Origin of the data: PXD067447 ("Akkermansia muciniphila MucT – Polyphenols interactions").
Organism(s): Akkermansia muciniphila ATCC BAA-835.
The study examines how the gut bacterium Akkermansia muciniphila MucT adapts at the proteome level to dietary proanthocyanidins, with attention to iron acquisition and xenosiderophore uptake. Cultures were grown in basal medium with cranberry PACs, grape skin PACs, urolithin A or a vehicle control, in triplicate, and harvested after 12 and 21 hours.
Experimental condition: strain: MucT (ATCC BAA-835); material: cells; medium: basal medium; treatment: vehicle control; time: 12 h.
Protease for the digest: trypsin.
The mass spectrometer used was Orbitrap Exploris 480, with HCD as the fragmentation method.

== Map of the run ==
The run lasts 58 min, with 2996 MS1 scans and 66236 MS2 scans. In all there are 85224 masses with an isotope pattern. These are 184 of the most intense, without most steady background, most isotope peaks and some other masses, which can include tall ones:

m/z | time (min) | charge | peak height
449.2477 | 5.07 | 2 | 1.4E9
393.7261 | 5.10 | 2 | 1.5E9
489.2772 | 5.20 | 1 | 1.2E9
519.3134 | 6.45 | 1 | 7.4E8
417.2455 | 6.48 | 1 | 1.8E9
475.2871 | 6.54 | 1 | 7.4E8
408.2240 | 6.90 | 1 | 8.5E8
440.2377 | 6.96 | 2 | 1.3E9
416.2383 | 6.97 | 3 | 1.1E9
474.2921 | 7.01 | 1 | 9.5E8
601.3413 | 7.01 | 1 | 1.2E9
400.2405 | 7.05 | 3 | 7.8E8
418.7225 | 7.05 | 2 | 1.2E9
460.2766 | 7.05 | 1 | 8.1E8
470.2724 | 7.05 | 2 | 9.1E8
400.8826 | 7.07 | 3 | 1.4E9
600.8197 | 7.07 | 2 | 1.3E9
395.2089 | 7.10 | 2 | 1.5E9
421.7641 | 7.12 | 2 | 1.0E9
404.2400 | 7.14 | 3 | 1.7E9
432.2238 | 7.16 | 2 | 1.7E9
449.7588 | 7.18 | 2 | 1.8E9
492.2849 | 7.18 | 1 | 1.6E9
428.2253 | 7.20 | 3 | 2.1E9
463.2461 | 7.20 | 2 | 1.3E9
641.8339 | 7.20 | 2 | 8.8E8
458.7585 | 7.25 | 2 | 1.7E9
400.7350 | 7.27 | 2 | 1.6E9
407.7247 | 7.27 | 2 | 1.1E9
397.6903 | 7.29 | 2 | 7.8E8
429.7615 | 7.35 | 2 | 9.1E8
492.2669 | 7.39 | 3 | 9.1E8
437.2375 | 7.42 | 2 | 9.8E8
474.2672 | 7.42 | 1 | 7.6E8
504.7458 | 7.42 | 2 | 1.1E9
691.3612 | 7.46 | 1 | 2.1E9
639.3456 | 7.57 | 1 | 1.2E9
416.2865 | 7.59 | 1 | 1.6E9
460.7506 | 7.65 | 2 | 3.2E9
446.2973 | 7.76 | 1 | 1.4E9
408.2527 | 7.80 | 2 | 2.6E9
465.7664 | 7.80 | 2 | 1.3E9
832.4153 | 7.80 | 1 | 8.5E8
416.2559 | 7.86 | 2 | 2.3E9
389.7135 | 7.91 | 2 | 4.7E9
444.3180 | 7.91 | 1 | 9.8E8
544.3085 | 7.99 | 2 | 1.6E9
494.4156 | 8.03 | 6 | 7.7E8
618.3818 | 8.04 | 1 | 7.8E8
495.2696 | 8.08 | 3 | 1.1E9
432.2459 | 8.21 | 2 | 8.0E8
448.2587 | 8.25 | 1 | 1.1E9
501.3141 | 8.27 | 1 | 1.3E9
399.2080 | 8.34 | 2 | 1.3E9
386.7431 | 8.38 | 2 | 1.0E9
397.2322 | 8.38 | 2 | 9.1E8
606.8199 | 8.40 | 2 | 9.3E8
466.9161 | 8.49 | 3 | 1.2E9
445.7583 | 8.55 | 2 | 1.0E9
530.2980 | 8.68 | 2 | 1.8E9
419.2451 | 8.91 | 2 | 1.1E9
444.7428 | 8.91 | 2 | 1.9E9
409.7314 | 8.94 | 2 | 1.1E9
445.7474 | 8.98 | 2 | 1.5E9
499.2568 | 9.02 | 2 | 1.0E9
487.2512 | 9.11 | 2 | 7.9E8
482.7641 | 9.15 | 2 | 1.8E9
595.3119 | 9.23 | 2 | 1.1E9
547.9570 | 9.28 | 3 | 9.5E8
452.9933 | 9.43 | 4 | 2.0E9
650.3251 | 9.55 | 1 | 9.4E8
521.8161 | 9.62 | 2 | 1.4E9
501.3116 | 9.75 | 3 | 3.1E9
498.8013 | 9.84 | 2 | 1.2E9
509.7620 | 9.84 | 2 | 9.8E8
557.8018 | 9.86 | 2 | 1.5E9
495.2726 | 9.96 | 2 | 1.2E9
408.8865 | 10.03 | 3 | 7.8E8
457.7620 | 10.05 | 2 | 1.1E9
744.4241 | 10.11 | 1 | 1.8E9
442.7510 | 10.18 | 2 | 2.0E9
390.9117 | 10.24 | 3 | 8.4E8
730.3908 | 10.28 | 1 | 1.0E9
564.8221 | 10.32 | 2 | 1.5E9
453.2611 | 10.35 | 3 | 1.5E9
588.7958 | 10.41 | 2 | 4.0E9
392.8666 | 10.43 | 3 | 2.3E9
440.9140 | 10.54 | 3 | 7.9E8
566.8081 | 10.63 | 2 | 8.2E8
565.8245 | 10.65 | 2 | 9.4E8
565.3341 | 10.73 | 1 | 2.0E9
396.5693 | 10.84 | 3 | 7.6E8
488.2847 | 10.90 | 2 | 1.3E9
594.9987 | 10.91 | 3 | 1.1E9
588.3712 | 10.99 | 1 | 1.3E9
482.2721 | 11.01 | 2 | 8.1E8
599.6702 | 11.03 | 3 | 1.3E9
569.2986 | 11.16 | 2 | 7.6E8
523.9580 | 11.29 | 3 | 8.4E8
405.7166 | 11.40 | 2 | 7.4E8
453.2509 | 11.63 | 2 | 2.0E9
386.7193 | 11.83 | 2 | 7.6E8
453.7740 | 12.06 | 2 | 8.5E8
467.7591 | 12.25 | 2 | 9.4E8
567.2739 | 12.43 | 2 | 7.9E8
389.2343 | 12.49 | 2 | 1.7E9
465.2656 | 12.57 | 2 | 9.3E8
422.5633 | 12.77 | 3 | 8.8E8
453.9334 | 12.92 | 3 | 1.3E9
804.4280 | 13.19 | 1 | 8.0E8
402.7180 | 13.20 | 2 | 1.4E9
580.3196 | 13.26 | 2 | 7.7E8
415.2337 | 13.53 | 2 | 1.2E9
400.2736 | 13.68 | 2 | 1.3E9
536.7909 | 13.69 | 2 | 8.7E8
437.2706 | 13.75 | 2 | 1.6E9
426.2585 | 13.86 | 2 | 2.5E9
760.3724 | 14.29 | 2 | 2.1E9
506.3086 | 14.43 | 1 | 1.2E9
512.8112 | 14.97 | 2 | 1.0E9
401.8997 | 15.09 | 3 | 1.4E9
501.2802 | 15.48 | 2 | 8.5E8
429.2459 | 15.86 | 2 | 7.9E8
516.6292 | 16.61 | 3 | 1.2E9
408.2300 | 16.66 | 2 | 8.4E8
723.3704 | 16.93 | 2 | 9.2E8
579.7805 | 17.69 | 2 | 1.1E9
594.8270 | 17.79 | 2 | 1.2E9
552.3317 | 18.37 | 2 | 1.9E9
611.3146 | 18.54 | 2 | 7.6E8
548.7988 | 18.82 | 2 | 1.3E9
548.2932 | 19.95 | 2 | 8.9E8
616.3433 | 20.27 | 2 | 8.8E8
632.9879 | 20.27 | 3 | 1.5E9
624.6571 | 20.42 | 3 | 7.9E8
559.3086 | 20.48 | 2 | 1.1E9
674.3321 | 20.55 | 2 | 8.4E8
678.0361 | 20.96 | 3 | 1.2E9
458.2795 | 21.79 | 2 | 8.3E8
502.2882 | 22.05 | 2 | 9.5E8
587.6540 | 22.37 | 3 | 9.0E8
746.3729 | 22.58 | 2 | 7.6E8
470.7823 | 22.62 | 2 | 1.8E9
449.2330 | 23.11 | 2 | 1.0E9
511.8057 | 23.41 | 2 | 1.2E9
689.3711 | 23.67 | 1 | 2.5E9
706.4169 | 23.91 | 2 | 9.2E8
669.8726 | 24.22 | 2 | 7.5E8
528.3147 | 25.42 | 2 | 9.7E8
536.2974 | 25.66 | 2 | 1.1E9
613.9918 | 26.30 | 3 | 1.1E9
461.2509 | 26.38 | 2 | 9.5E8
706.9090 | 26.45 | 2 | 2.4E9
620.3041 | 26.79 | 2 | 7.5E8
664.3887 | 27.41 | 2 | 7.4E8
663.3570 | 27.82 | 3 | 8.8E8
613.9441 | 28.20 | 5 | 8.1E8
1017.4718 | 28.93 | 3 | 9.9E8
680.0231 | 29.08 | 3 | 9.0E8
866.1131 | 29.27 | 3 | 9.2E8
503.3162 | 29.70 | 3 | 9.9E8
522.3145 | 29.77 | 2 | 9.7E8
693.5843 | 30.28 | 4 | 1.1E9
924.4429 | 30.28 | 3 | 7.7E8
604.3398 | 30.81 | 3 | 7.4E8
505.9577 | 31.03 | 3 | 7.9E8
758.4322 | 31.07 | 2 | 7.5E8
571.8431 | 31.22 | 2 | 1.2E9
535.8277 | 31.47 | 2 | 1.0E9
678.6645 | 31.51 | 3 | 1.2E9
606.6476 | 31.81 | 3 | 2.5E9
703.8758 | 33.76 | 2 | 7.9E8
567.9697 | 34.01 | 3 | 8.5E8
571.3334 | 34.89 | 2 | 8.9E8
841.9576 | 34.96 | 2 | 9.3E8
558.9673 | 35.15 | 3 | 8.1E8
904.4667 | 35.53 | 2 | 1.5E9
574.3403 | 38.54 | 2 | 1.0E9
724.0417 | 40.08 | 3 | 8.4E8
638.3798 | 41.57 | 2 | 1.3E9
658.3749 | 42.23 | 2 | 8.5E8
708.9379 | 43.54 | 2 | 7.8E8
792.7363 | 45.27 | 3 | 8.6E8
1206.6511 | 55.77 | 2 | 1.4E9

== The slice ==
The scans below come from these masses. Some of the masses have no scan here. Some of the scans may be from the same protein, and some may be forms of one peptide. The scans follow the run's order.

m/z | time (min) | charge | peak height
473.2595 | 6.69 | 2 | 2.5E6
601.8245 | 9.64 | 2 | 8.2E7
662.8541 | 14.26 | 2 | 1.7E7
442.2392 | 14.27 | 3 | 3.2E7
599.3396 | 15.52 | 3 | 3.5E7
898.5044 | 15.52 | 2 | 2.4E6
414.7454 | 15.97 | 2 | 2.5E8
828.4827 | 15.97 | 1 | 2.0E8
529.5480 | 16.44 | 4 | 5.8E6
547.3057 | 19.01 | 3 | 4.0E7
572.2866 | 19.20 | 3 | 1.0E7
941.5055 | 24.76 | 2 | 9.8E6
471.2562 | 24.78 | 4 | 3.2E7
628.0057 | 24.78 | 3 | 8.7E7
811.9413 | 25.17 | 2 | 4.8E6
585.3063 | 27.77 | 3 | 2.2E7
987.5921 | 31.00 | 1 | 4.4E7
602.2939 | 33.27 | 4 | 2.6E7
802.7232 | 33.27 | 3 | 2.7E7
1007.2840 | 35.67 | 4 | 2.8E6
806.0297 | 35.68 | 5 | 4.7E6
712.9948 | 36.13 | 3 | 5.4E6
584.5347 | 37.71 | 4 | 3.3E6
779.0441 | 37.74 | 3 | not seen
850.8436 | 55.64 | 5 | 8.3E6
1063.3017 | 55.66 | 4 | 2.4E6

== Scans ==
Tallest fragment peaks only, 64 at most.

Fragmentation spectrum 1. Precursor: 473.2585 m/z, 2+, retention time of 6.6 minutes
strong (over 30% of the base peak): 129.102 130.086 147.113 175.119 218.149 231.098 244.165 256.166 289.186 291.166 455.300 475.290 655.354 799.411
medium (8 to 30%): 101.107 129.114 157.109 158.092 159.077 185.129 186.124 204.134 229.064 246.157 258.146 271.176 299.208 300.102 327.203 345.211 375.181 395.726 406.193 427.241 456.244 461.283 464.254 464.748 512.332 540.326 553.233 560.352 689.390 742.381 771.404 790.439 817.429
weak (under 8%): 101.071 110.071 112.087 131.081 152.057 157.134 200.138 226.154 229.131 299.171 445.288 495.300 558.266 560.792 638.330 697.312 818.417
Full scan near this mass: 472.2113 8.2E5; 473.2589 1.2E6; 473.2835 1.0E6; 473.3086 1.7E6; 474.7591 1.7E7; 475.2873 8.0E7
Proposed sequence: RQAAIDSGK (0.99)
Protein: methylmalonyl-CoA mutase (Amuc_1983, B2UNS8)
Peak identities: Q immonium (101.071), K immonium (101.107), R-NH3 immonium (112.087), y1-H2O (129.102), a1 (129.114), y1-NH3 (130.086), y1 (147.113), y2-H2O (186.124), y2 (204.134), internal AAI (256.166), y3 (291.166), y4 (406.193), b4 (427.241), precursor-H2O(2+) (464.254), precursor-NH3(2+) (464.748), a5 (512.332), b5 (540.326), b6-NH3 (638.330), b6 (655.354), b7 (742.381), y8-H2O (771.404), b8 (799.411)

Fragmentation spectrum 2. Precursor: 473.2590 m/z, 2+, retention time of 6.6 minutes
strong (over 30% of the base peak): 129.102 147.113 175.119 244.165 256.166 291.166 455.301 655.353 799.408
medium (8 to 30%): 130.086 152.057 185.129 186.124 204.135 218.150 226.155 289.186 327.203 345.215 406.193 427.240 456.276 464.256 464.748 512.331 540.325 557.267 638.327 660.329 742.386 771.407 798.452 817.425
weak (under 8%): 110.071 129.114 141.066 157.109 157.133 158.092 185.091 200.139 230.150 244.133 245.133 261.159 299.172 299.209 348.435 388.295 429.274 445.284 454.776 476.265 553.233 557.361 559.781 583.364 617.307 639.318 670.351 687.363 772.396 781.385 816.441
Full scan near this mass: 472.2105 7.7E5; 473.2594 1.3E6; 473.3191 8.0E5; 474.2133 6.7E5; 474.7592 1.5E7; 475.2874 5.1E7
Same precursor as scan 1 and at about the same time. The peaks in common include that scan's b5, b6, b7, b8, y1, y2, y3 and y4.
Proposed sequence: RQAAIDSGK (0.99)
Protein: methylmalonyl-CoA mutase (Amuc_1983, B2UNS8)
Peak identities: y1-H2O (129.102), a1 (129.114), y1-NH3 (130.086), y1 (147.113), internal AI-CO (157.133), internal AI (185.129), y2-H2O (186.124), y2 (204.135), internal AAI (256.166), y3 (291.166), y4 (406.193), b4 (427.240), precursor-H2O(2+) (464.256), precursor-NH3(2+) (464.748), a5 (512.331), b5 (540.325), b6-NH3 (638.327), b6 (655.353), b7 (742.386), a8 (771.407), b8 (799.408)

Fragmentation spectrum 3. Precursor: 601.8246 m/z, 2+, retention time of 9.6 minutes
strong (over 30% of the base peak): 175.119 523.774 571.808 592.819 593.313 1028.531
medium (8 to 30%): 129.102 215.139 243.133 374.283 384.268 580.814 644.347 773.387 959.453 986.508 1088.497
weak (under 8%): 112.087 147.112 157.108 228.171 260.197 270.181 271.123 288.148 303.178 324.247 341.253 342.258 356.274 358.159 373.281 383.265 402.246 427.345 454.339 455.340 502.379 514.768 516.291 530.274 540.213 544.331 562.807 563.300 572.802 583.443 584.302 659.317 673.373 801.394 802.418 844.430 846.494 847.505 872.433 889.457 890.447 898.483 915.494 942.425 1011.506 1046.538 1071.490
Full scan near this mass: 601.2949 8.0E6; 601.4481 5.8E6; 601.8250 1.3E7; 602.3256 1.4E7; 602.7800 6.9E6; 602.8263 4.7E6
Proposed sequence: MRIEEAAARR (0.99)
Protein: methylmalonyl-CoA mutase (Amuc_1983, B2UNS8)
Peak identities: R-NH3 immonium (112.087), y1-H2O (157.108), y1 (175.119), b2-NH3 (271.123), b2 (288.148), b9(2+) (514.768), b4 (530.274), y5 (544.331), precursor-H2O(2+) (592.819), precursor-NH3(2+) (593.313), b5 (659.317), y6 (673.373), b7 (801.394), y7 (802.418), b8 (872.433), y8 (915.494), b9-NH3 (1011.506), b9 (1028.531)
Looks chimeric with: IEDAEQNVQR [z=2] - b2 (243.133), y2 (303.178), b3 (358.159), y3 (402.246), y4 (516.291), y5 (644.347), y6 (773.387), y7 (844.430), y8 (959.453), y9 (1088.497)

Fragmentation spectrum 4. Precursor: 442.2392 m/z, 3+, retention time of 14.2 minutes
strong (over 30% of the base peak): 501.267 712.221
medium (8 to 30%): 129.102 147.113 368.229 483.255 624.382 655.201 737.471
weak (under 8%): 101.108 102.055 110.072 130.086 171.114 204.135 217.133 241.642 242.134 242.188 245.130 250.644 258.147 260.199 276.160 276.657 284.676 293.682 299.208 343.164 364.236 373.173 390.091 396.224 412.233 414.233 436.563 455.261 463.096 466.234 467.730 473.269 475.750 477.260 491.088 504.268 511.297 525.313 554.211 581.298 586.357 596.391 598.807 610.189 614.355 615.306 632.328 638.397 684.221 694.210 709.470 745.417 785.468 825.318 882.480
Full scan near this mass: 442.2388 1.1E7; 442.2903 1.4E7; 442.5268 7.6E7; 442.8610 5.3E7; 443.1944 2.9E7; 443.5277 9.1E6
Proposed sequence: KGWAHLQEVEK (0.90)
Protein: methylmalonyl-CoA mutase (Amuc_1983, B2UNS8)
Peak identities: a1 (101.108), E immonium (102.055), H immonium (110.072), y1-H2O (129.102), y1-NH3 (130.086), y1 (147.113), y2-H2O (258.147), y2 (276.160), precursor-NH3(3+) (436.563), b8(2+) (475.750), y8(2+) (477.260), y4 (504.268), b10-NH3(2+) (581.298), y10(2+) (598.807), y5-NH3 (615.306), y5 (632.328), y6 (745.417), y7 (882.480)

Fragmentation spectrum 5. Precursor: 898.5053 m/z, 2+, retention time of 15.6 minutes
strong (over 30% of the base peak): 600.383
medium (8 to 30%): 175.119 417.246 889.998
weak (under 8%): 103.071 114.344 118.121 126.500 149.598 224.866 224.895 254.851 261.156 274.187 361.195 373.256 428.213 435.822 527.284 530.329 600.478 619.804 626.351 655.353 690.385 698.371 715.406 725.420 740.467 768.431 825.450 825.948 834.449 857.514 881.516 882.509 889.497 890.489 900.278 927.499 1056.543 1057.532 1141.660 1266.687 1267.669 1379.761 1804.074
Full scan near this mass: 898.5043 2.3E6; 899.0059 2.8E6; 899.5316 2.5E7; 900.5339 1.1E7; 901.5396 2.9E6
Proposed sequence: RQAAIDSGKEPIIGVNK (0.90)
Protein: methylmalonyl-CoA mutase (Amuc_1983, B2UNS8)
Peak identities: y2 (261.156), y4 (417.246), y5 (530.329), b6 (655.353), b13(2+) (690.385), y7 (740.467), b15(2+) (768.431), b16(2+) (825.450), b16(2+)+i (825.948), precursor-H2O(2+) (889.497), precursor-NH3(2+) (889.998), b9 (927.499), b10 (1056.543), y11 (1141.660), b12 (1266.687), b13 (1379.761)

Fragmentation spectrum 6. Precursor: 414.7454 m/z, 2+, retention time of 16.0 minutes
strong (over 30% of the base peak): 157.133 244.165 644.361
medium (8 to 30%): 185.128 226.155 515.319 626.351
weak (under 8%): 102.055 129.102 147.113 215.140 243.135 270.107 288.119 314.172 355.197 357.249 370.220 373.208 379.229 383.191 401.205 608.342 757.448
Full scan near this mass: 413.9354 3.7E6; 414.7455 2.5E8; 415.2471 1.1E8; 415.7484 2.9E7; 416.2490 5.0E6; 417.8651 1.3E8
Proposed sequence: AIETGLPK (0.99)
Protein: methylmalonyl-CoA mutase (Amuc_1983, B2UNS8)
Peak identities: E immonium (102.055), y1-H2O (129.102), y1 (147.113), a2 (157.133), b2 (185.128), internal IE-CO (215.140), y2-H2O (226.155), internal IE (243.135), y2 (244.165), internal ETG-H2O (270.107), internal ETG (288.119), b3 (314.172), y3 (357.249), y7-H2O(2+) (370.220), y7(2+) (379.229), internal IETG (401.205), y5 (515.319), y6-H2O (626.351), y6 (644.361), y7 (757.448)

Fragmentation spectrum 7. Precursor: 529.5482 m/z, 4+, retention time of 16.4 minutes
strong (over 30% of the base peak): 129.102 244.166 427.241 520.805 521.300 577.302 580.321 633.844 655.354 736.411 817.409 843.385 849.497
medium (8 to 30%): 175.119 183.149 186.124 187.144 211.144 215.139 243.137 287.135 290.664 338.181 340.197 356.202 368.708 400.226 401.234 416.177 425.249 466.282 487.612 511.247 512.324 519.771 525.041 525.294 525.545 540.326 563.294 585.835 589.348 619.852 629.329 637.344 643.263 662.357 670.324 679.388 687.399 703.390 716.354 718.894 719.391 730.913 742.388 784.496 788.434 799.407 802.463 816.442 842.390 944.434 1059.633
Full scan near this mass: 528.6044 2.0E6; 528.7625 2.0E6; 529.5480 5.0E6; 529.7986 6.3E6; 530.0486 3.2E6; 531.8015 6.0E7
Against scan 5, the neutral mass is about 319.17 Da heavier. Shared peaks include that scan's b6. Shifted by that mass: scan 5's y2 to 580.321 (y4 here), y4 to 736.411 (y6 here), y5 to 849.497 (y7 here), y7 to 1059.633 (y9 here).
Proposed sequence: RQAAIDSGKEPIIGVNKYR (0.99)
Protein: methylmalonyl-CoA mutase (Amuc_1983, B2UNS8)
Peak identities: y1 (175.119), internal PI-CO (183.149), internal GK (186.124), internal PI (211.144), y4(2+) (290.664), y2 (338.181), y5(2+) (340.197), b3 (356.202), y6(2+) (368.708), y7(2+) (425.249), b4 (427.241), y3 (466.282), y13(3+) (487.612), b10-H2O(2+) (519.771), precursor-H2O(4+) (525.041), precursor-NH3(4+) (525.294), precursor-NH3(4+)+i (525.545), b5 (540.326), y4-NH3 (563.294), b11(2+) (577.302), y4 (580.321), y10-H2O(2+) (585.835), b12(2+) (633.844), b6-H2O (637.344), b6 (655.354), y5-NH3 (662.357), y5 (679.388), y12(2+) (687.399), b14(2+) (718.894), y6-NH3 (719.391), y13(2+) (730.913), y6 (736.411), b7 (742.388), y14(2+) (788.434), b8 (799.407), b16-H2O(2+) (816.442), y7 (849.497), y9 (1059.633)

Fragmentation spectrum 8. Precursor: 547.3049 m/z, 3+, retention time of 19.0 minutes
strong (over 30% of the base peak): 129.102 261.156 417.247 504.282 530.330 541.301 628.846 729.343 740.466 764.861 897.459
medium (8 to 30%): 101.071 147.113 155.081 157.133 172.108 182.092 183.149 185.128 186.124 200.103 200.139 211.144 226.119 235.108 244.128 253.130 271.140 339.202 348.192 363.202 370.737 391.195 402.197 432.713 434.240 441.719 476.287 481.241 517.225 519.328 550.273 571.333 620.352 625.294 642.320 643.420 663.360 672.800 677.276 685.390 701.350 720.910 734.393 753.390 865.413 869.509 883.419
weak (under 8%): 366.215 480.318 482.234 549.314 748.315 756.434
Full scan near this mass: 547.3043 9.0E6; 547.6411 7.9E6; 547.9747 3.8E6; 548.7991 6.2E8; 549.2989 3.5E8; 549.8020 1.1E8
Compared with scan 5, this peptide measures about 156.10 Da lighter. The peaks in common include scan 5's y2, y4, y5 and y7.
Proposed sequence: QAAIDSGKEPIIGVNK (0.99)
Protein: methylmalonyl-CoA mutase (Amuc_1983, B2UNS8)
Peak identities: a1 (101.071), y1-H2O (129.102), y1 (147.113), internal AI-CO (157.133), a2 (172.108), b2-H2O (182.092), internal PI-CO (183.149), internal AI (185.128), internal GK (186.124), b2 (200.103), internal PI (211.144), y2-NH3 (244.128), b3-H2O (253.130), y2 (261.156), b3 (271.140), b4-H2O (366.215), y7(2+) (370.737), internal SGKE (402.197), y4 (417.247), b9-H2O(2+) (441.719), internal PIIGV (480.318), b5-H2O (481.241), y5 (530.330), precursor-H2O(3+) (541.301), y11(2+) (571.333), b7-H2O (625.294), y12(2+) (628.846), y6 (643.420), y13(2+) (685.390), y14(2+) (720.910), y7 (740.466), b8-H2O (753.390), y8 (869.509), b9-NH3 (883.419)

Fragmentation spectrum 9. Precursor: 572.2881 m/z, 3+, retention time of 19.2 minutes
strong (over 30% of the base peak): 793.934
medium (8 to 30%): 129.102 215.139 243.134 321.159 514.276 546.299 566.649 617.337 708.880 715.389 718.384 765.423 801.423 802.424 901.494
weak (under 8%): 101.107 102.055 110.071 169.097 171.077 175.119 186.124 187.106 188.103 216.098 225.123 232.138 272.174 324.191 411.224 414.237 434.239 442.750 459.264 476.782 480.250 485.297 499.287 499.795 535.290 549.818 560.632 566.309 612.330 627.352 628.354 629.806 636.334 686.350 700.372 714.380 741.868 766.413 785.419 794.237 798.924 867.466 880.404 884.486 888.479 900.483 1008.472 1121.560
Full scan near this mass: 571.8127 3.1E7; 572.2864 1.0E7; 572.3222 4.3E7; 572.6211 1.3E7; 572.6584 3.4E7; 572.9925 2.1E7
Proposed sequence: NTQLHLQDETTIC[Propionamide]K (0.40)
Protein: methylmalonyl-CoA mutase (Amuc_1983, B2UNS8), if the peptide is right
Peak identities: K immonium (101.107), E immonium (102.055), H immonium (110.071), y1-H2O (129.102), a2 (188.103), b2 (216.098), y2 (321.159), y3 (434.239), y4 (535.290), y10(2+) (629.806), y5 (636.334), y11(2+) (686.350), y12-NH3(2+) (741.868), y7 (880.404), y8 (1008.472), y9 (1121.560)

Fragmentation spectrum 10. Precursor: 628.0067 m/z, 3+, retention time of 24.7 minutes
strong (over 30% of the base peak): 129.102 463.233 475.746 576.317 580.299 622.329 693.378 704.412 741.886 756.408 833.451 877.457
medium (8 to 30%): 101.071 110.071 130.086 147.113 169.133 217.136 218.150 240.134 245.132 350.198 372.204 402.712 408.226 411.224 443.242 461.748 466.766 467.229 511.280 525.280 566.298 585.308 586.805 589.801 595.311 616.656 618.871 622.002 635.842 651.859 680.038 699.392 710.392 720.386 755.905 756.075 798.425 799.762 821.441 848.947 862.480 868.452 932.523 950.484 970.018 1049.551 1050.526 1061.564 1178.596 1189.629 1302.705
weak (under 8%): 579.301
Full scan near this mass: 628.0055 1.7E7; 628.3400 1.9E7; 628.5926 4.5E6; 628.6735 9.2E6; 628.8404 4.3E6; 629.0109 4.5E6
Relative to scan 4, this peptide measures about 557.30 Da heavier. Shared peaks include scan 4's b8(2+) and y1. Moved by the same mass, divided by the ion's charge: that scan's y2 to 833.451 (y8 here), y4 to 1061.564 (y10 here), y5 to 1189.629 (y11 here), y6 to 1302.705 (y12 here), y8(2+) to 755.905 (y14(2+) here).
Proposed sequence: KGWAHLQEVEKLGGMAK (0.99)
Protein: methylmalonyl-CoA mutase (Amuc_1983, B2UNS8)
Peak identities: Q immonium (101.071), H immonium (110.071), y1-H2O (129.102), y1-NH3 (130.086), y1 (147.113), y2 (218.150), b3 (372.204), b7-NH3(2+) (402.712), y8-H2O(2+) (408.226), b7(2+) (411.224), b4 (443.242), y5 (463.233), y9(2+) (466.766), b8-NH3(2+) (467.229), b8(2+) (475.746), b9(2+) (525.280), y15(3+) (566.298), y6 (576.317), b5 (580.299), y16(3+) (585.308), y11-NH3(2+) (586.805), b10(2+) (589.801), y11(2+) (595.311), precursor-H2O(3+) (622.002), precursor-NH3(3+) (622.329), y12(2+) (651.859), b6 (693.378), y7 (704.412), b12(2+) (710.392), y13(2+) (720.386), y14(2+) (755.905), y14(2+)+i (756.408), b7 (821.441), y8 (833.451), y15(2+) (848.947), b16(2+) (868.452), y16(2+) (877.457), y9 (932.523), b8 (950.484), b9 (1049.551), y10 (1061.564), b10 (1178.596), y11 (1189.629), y12 (1302.705)

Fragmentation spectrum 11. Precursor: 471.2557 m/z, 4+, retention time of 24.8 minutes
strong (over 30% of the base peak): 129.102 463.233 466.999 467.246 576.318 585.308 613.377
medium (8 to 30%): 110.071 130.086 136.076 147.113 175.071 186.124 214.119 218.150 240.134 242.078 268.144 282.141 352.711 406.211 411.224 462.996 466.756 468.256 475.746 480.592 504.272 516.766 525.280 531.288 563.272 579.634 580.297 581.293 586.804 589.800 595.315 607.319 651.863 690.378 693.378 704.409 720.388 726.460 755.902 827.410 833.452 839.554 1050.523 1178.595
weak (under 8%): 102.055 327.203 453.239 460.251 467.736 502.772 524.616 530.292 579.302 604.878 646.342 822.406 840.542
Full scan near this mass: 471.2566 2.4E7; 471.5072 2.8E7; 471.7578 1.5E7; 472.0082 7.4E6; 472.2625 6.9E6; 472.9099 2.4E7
Same neutral mass as scan 10, in a different charge state and at about the same time. The peaks in common include that scan's y6, y7, y8, y11(2+), y12(2+), y13(2+), y14(2+) and y16(3+).
Proposed sequence: KGWAHLQEVEKLGGMAK (0.99)
Protein: methylmalonyl-CoA mutase (Amuc_1983, B2UNS8)
Peak identities: E immonium (102.055), H immonium (110.071), y1-H2O (129.102), y1-NH3 (130.086), y1 (147.113), b2 (186.124), y2 (218.150), b5-NH3(2+) (282.141), y7(2+) (352.711), y4 (406.211), b7(2+) (411.224), y5 (463.233), precursor-NH3(4+) (466.999), precursor-NH3(4+)+i (467.246), b8(2+) (475.746), y13(3+) (480.592), y14(3+) (504.272), b9-NH3(2+) (516.766), b9(2+) (525.280), y10(2+) (531.288), b5-NH3 (563.272), y6 (576.318), b16(3+) (579.302), b16(3+)+i (579.634), b5 (580.297), b10-NH3(2+) (581.293), y16(3+) (585.308), y11-NH3(2+) (586.804), b10(2+) (589.800), y11(2+) (595.315), y12(2+) (651.863), b6 (693.378), y7 (704.409), y13(2+) (720.388), y14(2+) (755.902), y8 (833.452), b10 (1178.595)

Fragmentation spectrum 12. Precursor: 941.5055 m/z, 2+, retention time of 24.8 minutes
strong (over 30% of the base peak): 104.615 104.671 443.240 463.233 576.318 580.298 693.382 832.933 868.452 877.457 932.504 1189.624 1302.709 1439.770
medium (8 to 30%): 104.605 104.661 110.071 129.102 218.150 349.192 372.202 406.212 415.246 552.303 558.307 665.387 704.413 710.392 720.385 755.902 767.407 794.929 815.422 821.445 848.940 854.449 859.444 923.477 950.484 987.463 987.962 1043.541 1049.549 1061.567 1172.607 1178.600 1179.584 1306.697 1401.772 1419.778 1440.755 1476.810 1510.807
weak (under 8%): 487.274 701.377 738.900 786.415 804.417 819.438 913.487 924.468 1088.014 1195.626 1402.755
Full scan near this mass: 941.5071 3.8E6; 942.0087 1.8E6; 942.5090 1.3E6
Same neutral mass as scan 10, at another charge and at about the same time. Recurring here: scan 10's y7, y10, y11, y12, y13(2+), y14(2+), y15(2+) and y16(2+).
Proposed sequence: KGWAHLQEVEKLGGMAK (0.99)
Protein: methylmalonyl-CoA mutase (Amuc_1983, B2UNS8)
Peak identities: H immonium (110.071), y1-H2O (129.102), y2 (218.150), y3 (349.192), b3 (372.202), y4 (406.212), a4 (415.246), b4 (443.240), y5 (463.233), a5 (552.303), y6 (576.318), b5 (580.298), a6 (665.387), b6 (693.382), y7 (704.413), b12(2+) (710.392), y13(2+) (720.385), b13(2+) (738.900), y14(2+) (755.902), b14(2+) (767.407), b7-NH3 (804.417), b7 (821.445), b15(2+) (832.933), y15(2+) (848.940), b16-H2O(2+) (859.444), b16(2+) (868.452), y16(2+) (877.457), precursor-H2O(2+) (932.504), b8 (950.484), b9 (1049.549), y10 (1061.567), y11-NH3 (1172.607), b10 (1178.600), y11 (1189.624), y12 (1302.709), b11 (1306.697), b12-H2O (1401.772), b12-NH3 (1402.755), b12 (1419.778), y13 (1439.770), b13 (1476.810), y14 (1510.807)

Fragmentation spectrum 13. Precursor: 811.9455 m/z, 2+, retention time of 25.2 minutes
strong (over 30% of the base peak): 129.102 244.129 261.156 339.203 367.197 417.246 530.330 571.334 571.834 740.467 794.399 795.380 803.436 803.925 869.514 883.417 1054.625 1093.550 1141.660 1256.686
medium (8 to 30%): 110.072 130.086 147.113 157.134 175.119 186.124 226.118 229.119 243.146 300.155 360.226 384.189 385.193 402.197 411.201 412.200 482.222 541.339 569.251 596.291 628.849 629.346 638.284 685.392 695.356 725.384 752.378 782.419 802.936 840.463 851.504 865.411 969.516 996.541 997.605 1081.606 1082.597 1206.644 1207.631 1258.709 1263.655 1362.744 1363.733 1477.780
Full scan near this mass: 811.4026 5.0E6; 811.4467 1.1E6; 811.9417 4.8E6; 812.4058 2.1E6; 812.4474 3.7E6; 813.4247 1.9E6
Compared with scan 8, this peptide measures about 17.02 Da lighter. Recurring here: that scan's y2, y4, y5, y7, y8, y11(2+), y12(2+) and y13(2+).
Proposed sequence: [Gln->pyro-Glu]-QAAIDSGKEPIIGVNK (0.99)
Protein: methylmalonyl-CoA mutase (Amuc_1983, B2UNS8)
Peak identities: y1-H2O (129.102), y1-NH3 (130.086), y1 (147.113), internal GK (186.124), a3 (226.118), internal ID (229.119), y2-H2O (243.146), y2-NH3 (244.129), y2 (261.156), internal AID (300.155), a4 (339.203), y3 (360.226), b4 (367.197), internal SGKE (402.197), y4 (417.246), b5 (482.222), y5 (530.330), b6 (569.251), y11(2+) (571.334), y11(2+)+i (571.834), y12(2+) (628.849), y12(2+)+i (629.346), y13(2+) (685.392), y7 (740.467), precursor-H2O(2+) (802.936), precursor-NH3(2+) (803.436), y8-H2O (851.504), b9-H2O (865.411), y8 (869.514), b9 (883.417), y9 (997.605), y10 (1054.625), b11 (1093.550), y11 (1141.660), b12 (1206.644), y12 (1256.686), b13 (1263.655), b14 (1362.744)

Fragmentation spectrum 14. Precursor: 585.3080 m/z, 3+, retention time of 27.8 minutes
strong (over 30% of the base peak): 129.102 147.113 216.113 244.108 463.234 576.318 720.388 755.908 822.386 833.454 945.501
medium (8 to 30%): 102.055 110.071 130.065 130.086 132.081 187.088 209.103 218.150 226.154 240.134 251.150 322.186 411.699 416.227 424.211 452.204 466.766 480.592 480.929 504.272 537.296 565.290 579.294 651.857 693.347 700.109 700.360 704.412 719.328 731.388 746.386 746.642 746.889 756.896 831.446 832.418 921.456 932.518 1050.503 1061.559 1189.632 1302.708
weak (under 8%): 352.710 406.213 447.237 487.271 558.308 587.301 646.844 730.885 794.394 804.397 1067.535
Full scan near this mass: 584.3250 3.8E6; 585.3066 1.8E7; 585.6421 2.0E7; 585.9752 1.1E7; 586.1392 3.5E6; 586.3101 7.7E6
Relative to scan 11, the neutral mass is about 128.09 Da lighter. Recurring here: that scan's y7, y7(2+), y8, y12(2+), y13(2+), y13(3+), y14(2+) and y14(3+). Moved by the same mass, divided by the ion's charge: that scan's b5 to 452.204 (b4 here), b6 to 565.290 (b5 here), b8(2+) to 411.699 (b7(2+) here), b10 to 1050.503 (b9 here).
Proposed sequence: GWAHLQEVEKLGGMAK (0.99)
Protein: methylmalonyl-CoA mutase (Amuc_1983, B2UNS8)
Peak identities: E immonium (102.055), H immonium (110.071), y1-H2O (129.102), y1-NH3 (130.086), y1 (147.113), internal AH (209.103), a2 (216.113), y2 (218.150), b2 (244.108), internal HL (251.150), internal AHL (322.186), y7(2+) (352.710), y4 (406.213), b7(2+) (411.699), a4 (424.211), b4 (452.204), y5 (463.234), y9(2+) (466.766), y13(3+) (480.592), y13(3+)+i (480.929), y14(3+) (504.272), a5 (537.296), b5 (565.290), y6 (576.318), y12(2+) (651.857), b6 (693.347), y7 (704.412), y13(2+) (720.388), y14(2+) (755.908), a7 (794.394), b15(2+) (804.397), b7 (822.386), y8 (833.454), b8 (921.456), y9 (932.518), b9 (1050.503), y10 (1061.559), y11 (1189.632), y12 (1302.708)

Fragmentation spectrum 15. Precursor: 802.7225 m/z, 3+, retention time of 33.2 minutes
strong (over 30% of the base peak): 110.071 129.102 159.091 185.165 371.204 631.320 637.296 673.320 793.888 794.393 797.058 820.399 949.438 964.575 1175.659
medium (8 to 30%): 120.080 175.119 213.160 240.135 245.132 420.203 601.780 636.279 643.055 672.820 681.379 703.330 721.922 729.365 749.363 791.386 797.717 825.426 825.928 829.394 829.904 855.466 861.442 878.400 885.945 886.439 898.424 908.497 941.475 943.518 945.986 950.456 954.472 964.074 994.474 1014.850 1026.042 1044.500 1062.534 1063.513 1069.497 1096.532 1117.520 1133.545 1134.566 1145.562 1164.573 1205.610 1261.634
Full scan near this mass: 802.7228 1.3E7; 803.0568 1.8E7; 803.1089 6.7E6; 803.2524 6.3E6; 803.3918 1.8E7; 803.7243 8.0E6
Proposed sequence: LRAERDSAACEAALEALSEC[Propionamide]AR (0.40)
Protein: methylmalonyl-CoA mutase (Amuc_1983, B2UNS8), if the peptide is right
Peak identities: y1 (175.119), b6(2+) (371.204), y3 (420.203), b11(2+) (601.780), y5 (636.279), b12(2+) (637.296), b13(2+) (672.820), b13(2+)+i (673.320), b14(2+) (729.365), y6 (749.363), b15(2+) (793.888), b15(2+)+i (794.393), precursor-NH3(3+) (797.058), y7 (820.399), b16(2+) (829.394), b17(2+) (885.945), b17(2+)+i (886.439), y8 (949.438), y9-H2O (1044.500), y9 (1062.534), y10 (1133.545)

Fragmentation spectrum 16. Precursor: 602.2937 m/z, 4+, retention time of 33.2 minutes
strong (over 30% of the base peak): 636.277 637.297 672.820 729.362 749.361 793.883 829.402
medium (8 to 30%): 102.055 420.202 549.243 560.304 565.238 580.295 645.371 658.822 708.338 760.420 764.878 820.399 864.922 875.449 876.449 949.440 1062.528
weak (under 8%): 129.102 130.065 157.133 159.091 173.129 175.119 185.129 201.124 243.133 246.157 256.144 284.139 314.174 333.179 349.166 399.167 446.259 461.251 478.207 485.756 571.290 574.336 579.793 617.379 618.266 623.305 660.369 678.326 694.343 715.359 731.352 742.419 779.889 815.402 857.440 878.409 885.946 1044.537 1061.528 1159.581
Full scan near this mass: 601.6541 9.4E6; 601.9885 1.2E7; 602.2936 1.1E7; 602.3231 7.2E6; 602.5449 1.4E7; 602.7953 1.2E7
Proposed sequence: LRAERDSAACEAALEALSEC[Propionamide]AR (0.75)
Protein: methylmalonyl-CoA mutase (Amuc_1983, B2UNS8), if the peptide is right
Peak identities: E immonium (102.055), internal AL-CO (157.133), internal LS-CO (173.129), y1 (175.119), internal AL (185.129), internal LS (201.124), internal LE (243.133), y2 (246.157), y3 (420.202), b9(2+) (485.756), y4 (549.243), y5-H2O (618.266), y5 (636.277), b12(2+) (637.297), b13(2+) (672.820), b14(2+) (729.362), y6-H2O (731.352), y6 (749.361), b15(2+) (793.883), y7 (820.399), b16(2+) (829.402), b17(2+) (885.946), y8 (949.440), y9 (1062.528)

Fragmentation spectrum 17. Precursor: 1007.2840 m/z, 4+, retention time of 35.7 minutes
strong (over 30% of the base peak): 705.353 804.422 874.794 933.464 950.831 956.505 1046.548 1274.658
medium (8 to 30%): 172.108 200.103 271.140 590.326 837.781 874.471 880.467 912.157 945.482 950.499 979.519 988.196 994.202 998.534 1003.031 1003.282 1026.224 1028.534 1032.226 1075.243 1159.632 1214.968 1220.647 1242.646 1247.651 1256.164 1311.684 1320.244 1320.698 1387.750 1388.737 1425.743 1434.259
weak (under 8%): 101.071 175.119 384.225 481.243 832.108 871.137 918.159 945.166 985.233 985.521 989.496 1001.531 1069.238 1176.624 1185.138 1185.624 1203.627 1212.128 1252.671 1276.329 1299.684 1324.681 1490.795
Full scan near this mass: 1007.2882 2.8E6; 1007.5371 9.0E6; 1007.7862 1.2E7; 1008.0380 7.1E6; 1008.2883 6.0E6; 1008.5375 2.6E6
Proposed sequence: QAAIDSGKEPIIGVNKYRLEQEAQIDILEVDNTTVR (0.90)
Protein: methylmalonyl-CoA mutase (Amuc_1983, B2UNS8)
Peak identities: a1 (101.071), a2 (172.108), y1 (175.119), b2 (200.103), b3 (271.140), b4 (384.225), b5-H2O (481.243), y5 (590.326), y6 (705.353), y7 (804.422), b23(3+) (837.781), b24(3+) (880.467), b25(3+) (918.159), y8 (933.464), b26(3+) (956.505), b27(3+) (994.202), precursor-NH3(4+) (1003.031), precursor-NH3(4+)+i (1003.282), y9-H2O (1028.534), y9 (1046.548), y10 (1159.632), y31(3+) (1176.624), b22-NH3(2+) (1212.128), y32(3+) (1214.968), b22(2+) (1220.647), b23-NH3(2+) (1247.651), y33(3+) (1252.671), b23(2+) (1256.164), y11 (1274.658), b24-NH3(2+) (1311.684), y12 (1387.750), b26-NH3(2+) (1425.743), b26(2+) (1434.259), b27(2+) (1490.795)

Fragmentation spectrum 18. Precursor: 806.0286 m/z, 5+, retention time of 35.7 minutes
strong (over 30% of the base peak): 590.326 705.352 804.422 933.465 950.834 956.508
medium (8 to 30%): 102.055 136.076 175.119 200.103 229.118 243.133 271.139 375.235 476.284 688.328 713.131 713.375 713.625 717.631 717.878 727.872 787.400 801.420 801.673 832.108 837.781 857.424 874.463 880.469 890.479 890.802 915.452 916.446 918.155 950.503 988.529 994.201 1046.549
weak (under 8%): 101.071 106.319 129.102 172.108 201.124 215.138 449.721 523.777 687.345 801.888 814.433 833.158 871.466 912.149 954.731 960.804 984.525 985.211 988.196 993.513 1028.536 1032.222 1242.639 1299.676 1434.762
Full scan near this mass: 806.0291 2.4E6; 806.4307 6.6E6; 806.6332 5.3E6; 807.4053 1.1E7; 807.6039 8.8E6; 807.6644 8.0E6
Same neutral mass as scan 17, at another charge and at about the same time. The peaks in common include that scan's b26(3+), b27(3+), y1, y5, y6, y7, y8 and y9.
Proposed sequence: QAAIDSGKEPIIGVNKYRLEQEAQIDILEVDNTTVR (0.90)
Protein: methylmalonyl-CoA mutase (Amuc_1983, B2UNS8)
Peak identities: a1 (101.071), E immonium (102.055), Y immonium (136.076), a2 (172.108), y1 (175.119), b2 (200.103), internal TV (201.124), internal LE-CO (215.138), internal ID (229.118), internal LE (243.133), b3 (271.139), y3 (375.235), y4 (476.284), y9(2+) (523.777), y5 (590.326), y6-H2O (687.345), y6-NH3 (688.328), y6 (705.352), y7-NH3 (787.400), y7 (804.422), b23(3+) (837.781), b24(3+) (880.469), y8-H2O (915.452), y8-NH3 (916.446), b25(3+) (918.155), y8 (933.465), b26(3+) (956.508), b27(3+) (994.201), y9-H2O (1028.536), y9 (1046.549)

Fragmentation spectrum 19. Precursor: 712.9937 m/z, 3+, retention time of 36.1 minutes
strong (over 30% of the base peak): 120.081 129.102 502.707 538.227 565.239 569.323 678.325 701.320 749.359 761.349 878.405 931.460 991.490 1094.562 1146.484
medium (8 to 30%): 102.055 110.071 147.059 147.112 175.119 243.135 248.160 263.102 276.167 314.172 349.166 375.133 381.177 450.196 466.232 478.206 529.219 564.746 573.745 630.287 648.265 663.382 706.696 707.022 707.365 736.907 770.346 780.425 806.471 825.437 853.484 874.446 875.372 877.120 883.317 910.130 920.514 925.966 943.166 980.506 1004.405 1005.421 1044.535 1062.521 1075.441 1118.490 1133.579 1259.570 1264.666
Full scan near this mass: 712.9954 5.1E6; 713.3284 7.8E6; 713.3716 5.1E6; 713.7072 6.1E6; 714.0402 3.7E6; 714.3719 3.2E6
Proposed sequence: AERDSAAC[Propionamide]EAALEALSECAR (0.70)
Protein: methylmalonyl-CoA mutase (Amuc_1983, B2UNS8), if the peptide is right
Peak identities: E immonium (102.055), y1 (175.119), internal LE (243.135), internal ALE (314.172), y3 (349.166), internal AC[Propionamide]E (375.133), y4 (478.206), b9(2+) (502.707), b10-H2O(2+) (529.219), b10(2+) (538.227), b11-H2O(2+) (564.746), y5 (565.239), b11(2+) (573.745), b6 (630.287), y6 (678.325), b7 (701.320), y7 (749.359), b8 (875.372), y8 (878.405), y9 (991.490), b9 (1004.405), y10 (1062.521), b10 (1075.441), a11 (1118.490), y11 (1133.579), b11 (1146.484), b12 (1259.570)

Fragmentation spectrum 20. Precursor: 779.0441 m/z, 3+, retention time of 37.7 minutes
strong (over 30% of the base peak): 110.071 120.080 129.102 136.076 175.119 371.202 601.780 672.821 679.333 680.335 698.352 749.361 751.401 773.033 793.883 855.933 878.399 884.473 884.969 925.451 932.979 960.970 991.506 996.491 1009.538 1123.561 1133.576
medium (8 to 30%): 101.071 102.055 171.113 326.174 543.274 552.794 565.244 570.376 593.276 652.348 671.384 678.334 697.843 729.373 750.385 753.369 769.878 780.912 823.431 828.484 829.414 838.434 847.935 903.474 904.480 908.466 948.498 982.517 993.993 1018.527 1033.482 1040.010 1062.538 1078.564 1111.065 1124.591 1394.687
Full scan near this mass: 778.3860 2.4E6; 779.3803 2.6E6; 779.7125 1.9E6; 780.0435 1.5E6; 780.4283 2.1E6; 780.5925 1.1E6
Proposed sequence: LRAERDSAACEAALEALSECAR (0.99)
Protein: methylmalonyl-CoA mutase (Amuc_1983, B2UNS8)
Peak identities: E immonium (102.055), y1 (175.119), b6(2+) (371.202), y5 (565.244), b11-NH3(2+) (593.276), b11(2+) (601.780), b13(2+) (672.821), y6 (678.334), b14(2+) (729.373), y7 (749.361), precursor-H2O(3+) (773.033), b15(2+) (793.883), b16(2+) (829.414), y8 (878.399), y9 (991.506), b19(2+) (993.993), y20(2+) (1033.482), y10 (1062.538), y11 (1133.576)

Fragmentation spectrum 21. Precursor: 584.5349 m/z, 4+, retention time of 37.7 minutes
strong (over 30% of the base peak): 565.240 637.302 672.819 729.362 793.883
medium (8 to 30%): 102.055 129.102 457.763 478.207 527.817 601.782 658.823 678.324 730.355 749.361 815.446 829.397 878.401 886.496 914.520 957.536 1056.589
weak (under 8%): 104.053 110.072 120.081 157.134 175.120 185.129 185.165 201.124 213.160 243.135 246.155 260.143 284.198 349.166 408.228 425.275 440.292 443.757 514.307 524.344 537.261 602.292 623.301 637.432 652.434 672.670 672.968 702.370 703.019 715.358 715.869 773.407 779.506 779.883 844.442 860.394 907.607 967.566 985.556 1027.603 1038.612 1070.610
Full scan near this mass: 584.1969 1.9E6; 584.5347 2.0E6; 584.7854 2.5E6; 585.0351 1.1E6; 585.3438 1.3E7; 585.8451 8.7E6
The same neutral mass as scan 20, in a different charge state and at about the same time. Recurring here: scan 20's b14(2+), b15(2+), b16(2+), y1, y5, y6, y7 and y8.
Proposed sequence: LRAERDSAACEAALEALSECAR (0.99)
Protein: methylmalonyl-CoA mutase (Amuc_1983, B2UNS8)
Peak identities: E immonium (102.055), internal AL-CO (157.134), y1 (175.120), internal AL (185.129), internal LS (201.124), internal LE (243.135), y2 (246.155), y3 (349.166), y4 (478.207), b10(2+) (537.261), y5 (565.240), b11(2+) (601.782), b12(2+) (637.302), b13(2+) (672.819), y6 (678.324), b14(2+) (729.362), y7 (749.361), b15(2+) (793.883), b16(2+) (829.397), y8-H2O (860.394), y8 (878.401)

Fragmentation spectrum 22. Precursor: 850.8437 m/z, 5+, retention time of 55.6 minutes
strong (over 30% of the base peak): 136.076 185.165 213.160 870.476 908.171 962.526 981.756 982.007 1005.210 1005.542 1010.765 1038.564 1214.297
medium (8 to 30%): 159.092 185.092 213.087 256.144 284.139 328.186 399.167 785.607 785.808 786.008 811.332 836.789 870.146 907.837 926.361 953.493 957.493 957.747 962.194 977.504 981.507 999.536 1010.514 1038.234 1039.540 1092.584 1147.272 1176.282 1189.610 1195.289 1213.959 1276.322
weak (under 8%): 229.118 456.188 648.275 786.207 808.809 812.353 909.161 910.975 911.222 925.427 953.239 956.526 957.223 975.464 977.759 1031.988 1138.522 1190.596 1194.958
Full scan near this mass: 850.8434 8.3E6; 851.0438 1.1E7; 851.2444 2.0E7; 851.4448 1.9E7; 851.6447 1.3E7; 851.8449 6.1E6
Proposed sequence: VIDPWGGSYYVEYLTNELIRKGWAHLQEVEKLGGMAK (0.90)
Protein: methylmalonyl-CoA mutase (Amuc_1983, B2UNS8)
Peak identities: Y immonium (136.076), W immonium (159.092), a2 (185.165), b2 (213.160), b3 (328.186), internal DPW (399.167), internal DPWG (456.188), y23(3+) (870.146), y23(3+)+i (870.476), y24(3+) (907.837), y24(3+)+i (908.171), y25(3+) (962.194), y25(3+)+i (962.526), b9 (975.464), y26(3+) (1005.210), y26(3+)+i (1005.542), y27(3+) (1038.234), y27(3+)+i (1038.564), y28(3+) (1092.584), b10 (1138.522), y11 (1189.610), y31(3+) (1194.958), y31(3+)+i (1195.289), y32(3+) (1213.959), y32(3+)+i (1214.297)

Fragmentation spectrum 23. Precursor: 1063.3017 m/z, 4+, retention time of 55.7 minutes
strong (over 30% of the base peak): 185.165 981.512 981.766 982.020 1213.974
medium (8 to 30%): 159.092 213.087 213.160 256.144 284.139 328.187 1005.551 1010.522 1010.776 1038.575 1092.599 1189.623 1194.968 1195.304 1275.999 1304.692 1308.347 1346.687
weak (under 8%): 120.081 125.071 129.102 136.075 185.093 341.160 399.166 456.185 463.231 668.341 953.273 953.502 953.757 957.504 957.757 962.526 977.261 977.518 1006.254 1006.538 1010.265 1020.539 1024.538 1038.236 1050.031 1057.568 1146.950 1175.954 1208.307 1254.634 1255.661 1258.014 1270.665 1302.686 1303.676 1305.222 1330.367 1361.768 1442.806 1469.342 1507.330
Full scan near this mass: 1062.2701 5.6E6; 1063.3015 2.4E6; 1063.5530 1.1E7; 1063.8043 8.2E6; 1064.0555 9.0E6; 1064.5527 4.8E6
Same neutral mass as scan 22, in a different charge state and at about the same time. Shared peaks include that scan's b2, b3, y11, y27(3+), y28(3+), y31(3+) and y32(3+).
Proposed sequence: VIDPWGGSYYVEYLTNELIRKGWAHLQEVEKLGGMAK (0.90)
Protein: methylmalonyl-CoA mutase (Amuc_1983, B2UNS8)
Peak identities: y1-H2O (129.102), Y immonium (136.075), W immonium (159.092), a2 (185.165), b2 (213.160), b3 (328.187), y5 (463.231), b6 (668.341), y34(4+) (981.512), y34(4+)+i (981.766), y34(4+)+2i (982.020), y35(4+) (1010.265), y35(4+)+i (1010.522), y35(4+)+2i (1010.776), y27(3+) (1038.236), y27(3+)+i (1038.575), y28(3+) (1092.599), y29(3+) (1146.950), y30(3+) (1175.954), y11 (1189.623), y31(3+) (1194.968), y31(3+)+i (1195.304), y32(3+) (1213.974), y33(3+) (1275.999), y12 (1302.686), y23(2+) (1304.692), y34(3+) (1308.347), y35(3+) (1346.687), y25(2+) (1442.806), y26(2+) (1507.330)

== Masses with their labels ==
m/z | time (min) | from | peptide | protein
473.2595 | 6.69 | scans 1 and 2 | RQAAIDSGK | methylmalonyl-CoA mutase (B2UNS8)
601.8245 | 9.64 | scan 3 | MRIEEAAARR | methylmalonyl-CoA mutase (B2UNS8)
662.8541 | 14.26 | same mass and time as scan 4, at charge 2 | KGWAHLQEVEK | methylmalonyl-CoA mutase (B2UNS8)
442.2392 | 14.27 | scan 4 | KGWAHLQEVEK | methylmalonyl-CoA mutase (B2UNS8)
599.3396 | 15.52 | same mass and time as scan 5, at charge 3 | RQAAIDSGKEPIIGVNK | methylmalonyl-CoA mutase (B2UNS8)
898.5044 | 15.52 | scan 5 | RQAAIDSGKEPIIGVNK | methylmalonyl-CoA mutase (B2UNS8)
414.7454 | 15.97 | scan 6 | AIETGLPK | methylmalonyl-CoA mutase (B2UNS8)
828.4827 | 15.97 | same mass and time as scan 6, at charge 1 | AIETGLPK | methylmalonyl-CoA mutase (B2UNS8)
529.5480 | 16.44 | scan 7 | RQAAIDSGKEPIIGVNKYR | methylmalonyl-CoA mutase (B2UNS8)
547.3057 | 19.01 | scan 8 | QAAIDSGKEPIIGVNK | methylmalonyl-CoA mutase (B2UNS8)
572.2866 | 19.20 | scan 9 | NTQLHLQDETTIC[Propionamide]K (only a guess) | methylmalonyl-CoA mutase (B2UNS8), if the peptide is right
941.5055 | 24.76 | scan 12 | KGWAHLQEVEKLGGMAK | methylmalonyl-CoA mutase (B2UNS8)
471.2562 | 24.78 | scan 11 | KGWAHLQEVEKLGGMAK | methylmalonyl-CoA mutase (B2UNS8)
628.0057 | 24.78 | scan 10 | KGWAHLQEVEKLGGMAK | methylmalonyl-CoA mutase (B2UNS8)
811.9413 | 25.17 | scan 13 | [Gln->pyro-Glu]-QAAIDSGKEPIIGVNK | methylmalonyl-CoA mutase (B2UNS8)
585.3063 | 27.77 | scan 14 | GWAHLQEVEKLGGMAK | methylmalonyl-CoA mutase (B2UNS8)
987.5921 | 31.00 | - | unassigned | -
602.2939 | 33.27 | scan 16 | LRAERDSAACEAALEALSEC[Propionamide]AR (uncertain) | methylmalonyl-CoA mutase (B2UNS8), if the peptide is right
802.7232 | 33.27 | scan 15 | LRAERDSAACEAALEALSEC[Propionamide]AR (only a guess) | methylmalonyl-CoA mutase (B2UNS8), if the peptide is right
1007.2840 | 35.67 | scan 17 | QAAIDSGKEPIIGVNKYRLEQEAQIDILEVDNTTVR | methylmalonyl-CoA mutase (B2UNS8)
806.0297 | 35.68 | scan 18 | QAAIDSGKEPIIGVNKYRLEQEAQIDILEVDNTTVR | methylmalonyl-CoA mutase (B2UNS8)
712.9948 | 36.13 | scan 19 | AERDSAAC[Propionamide]EAALEALSECAR (uncertain) | methylmalonyl-CoA mutase (B2UNS8), if the peptide is right
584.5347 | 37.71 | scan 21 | LRAERDSAACEAALEALSECAR | methylmalonyl-CoA mutase (B2UNS8)
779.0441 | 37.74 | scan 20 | LRAERDSAACEAALEALSECAR | methylmalonyl-CoA mutase (B2UNS8)
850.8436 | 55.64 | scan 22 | VIDPWGGSYYVEYLTNELIRKGWAHLQEVEKLGGMAK | methylmalonyl-CoA mutase (B2UNS8)
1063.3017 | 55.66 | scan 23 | VIDPWGGSYYVEYLTNELIRKGWAHLQEVEKLGGMAK | methylmalonyl-CoA mutase (B2UNS8)

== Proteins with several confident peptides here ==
- Scans 1, 2, 3, 4, 5, 6, 7, 8, 10, 11, 12, 13, 14, 17, 18, 20, 21, 22 and 23: 12 peptides of methylmalonyl-CoA mutase (Amuc_1983, B2UNS8). These scans cover residues 390-480 and 490-511 of its 714 residues. Scans 9, 15, 16 and 19 may belong here too.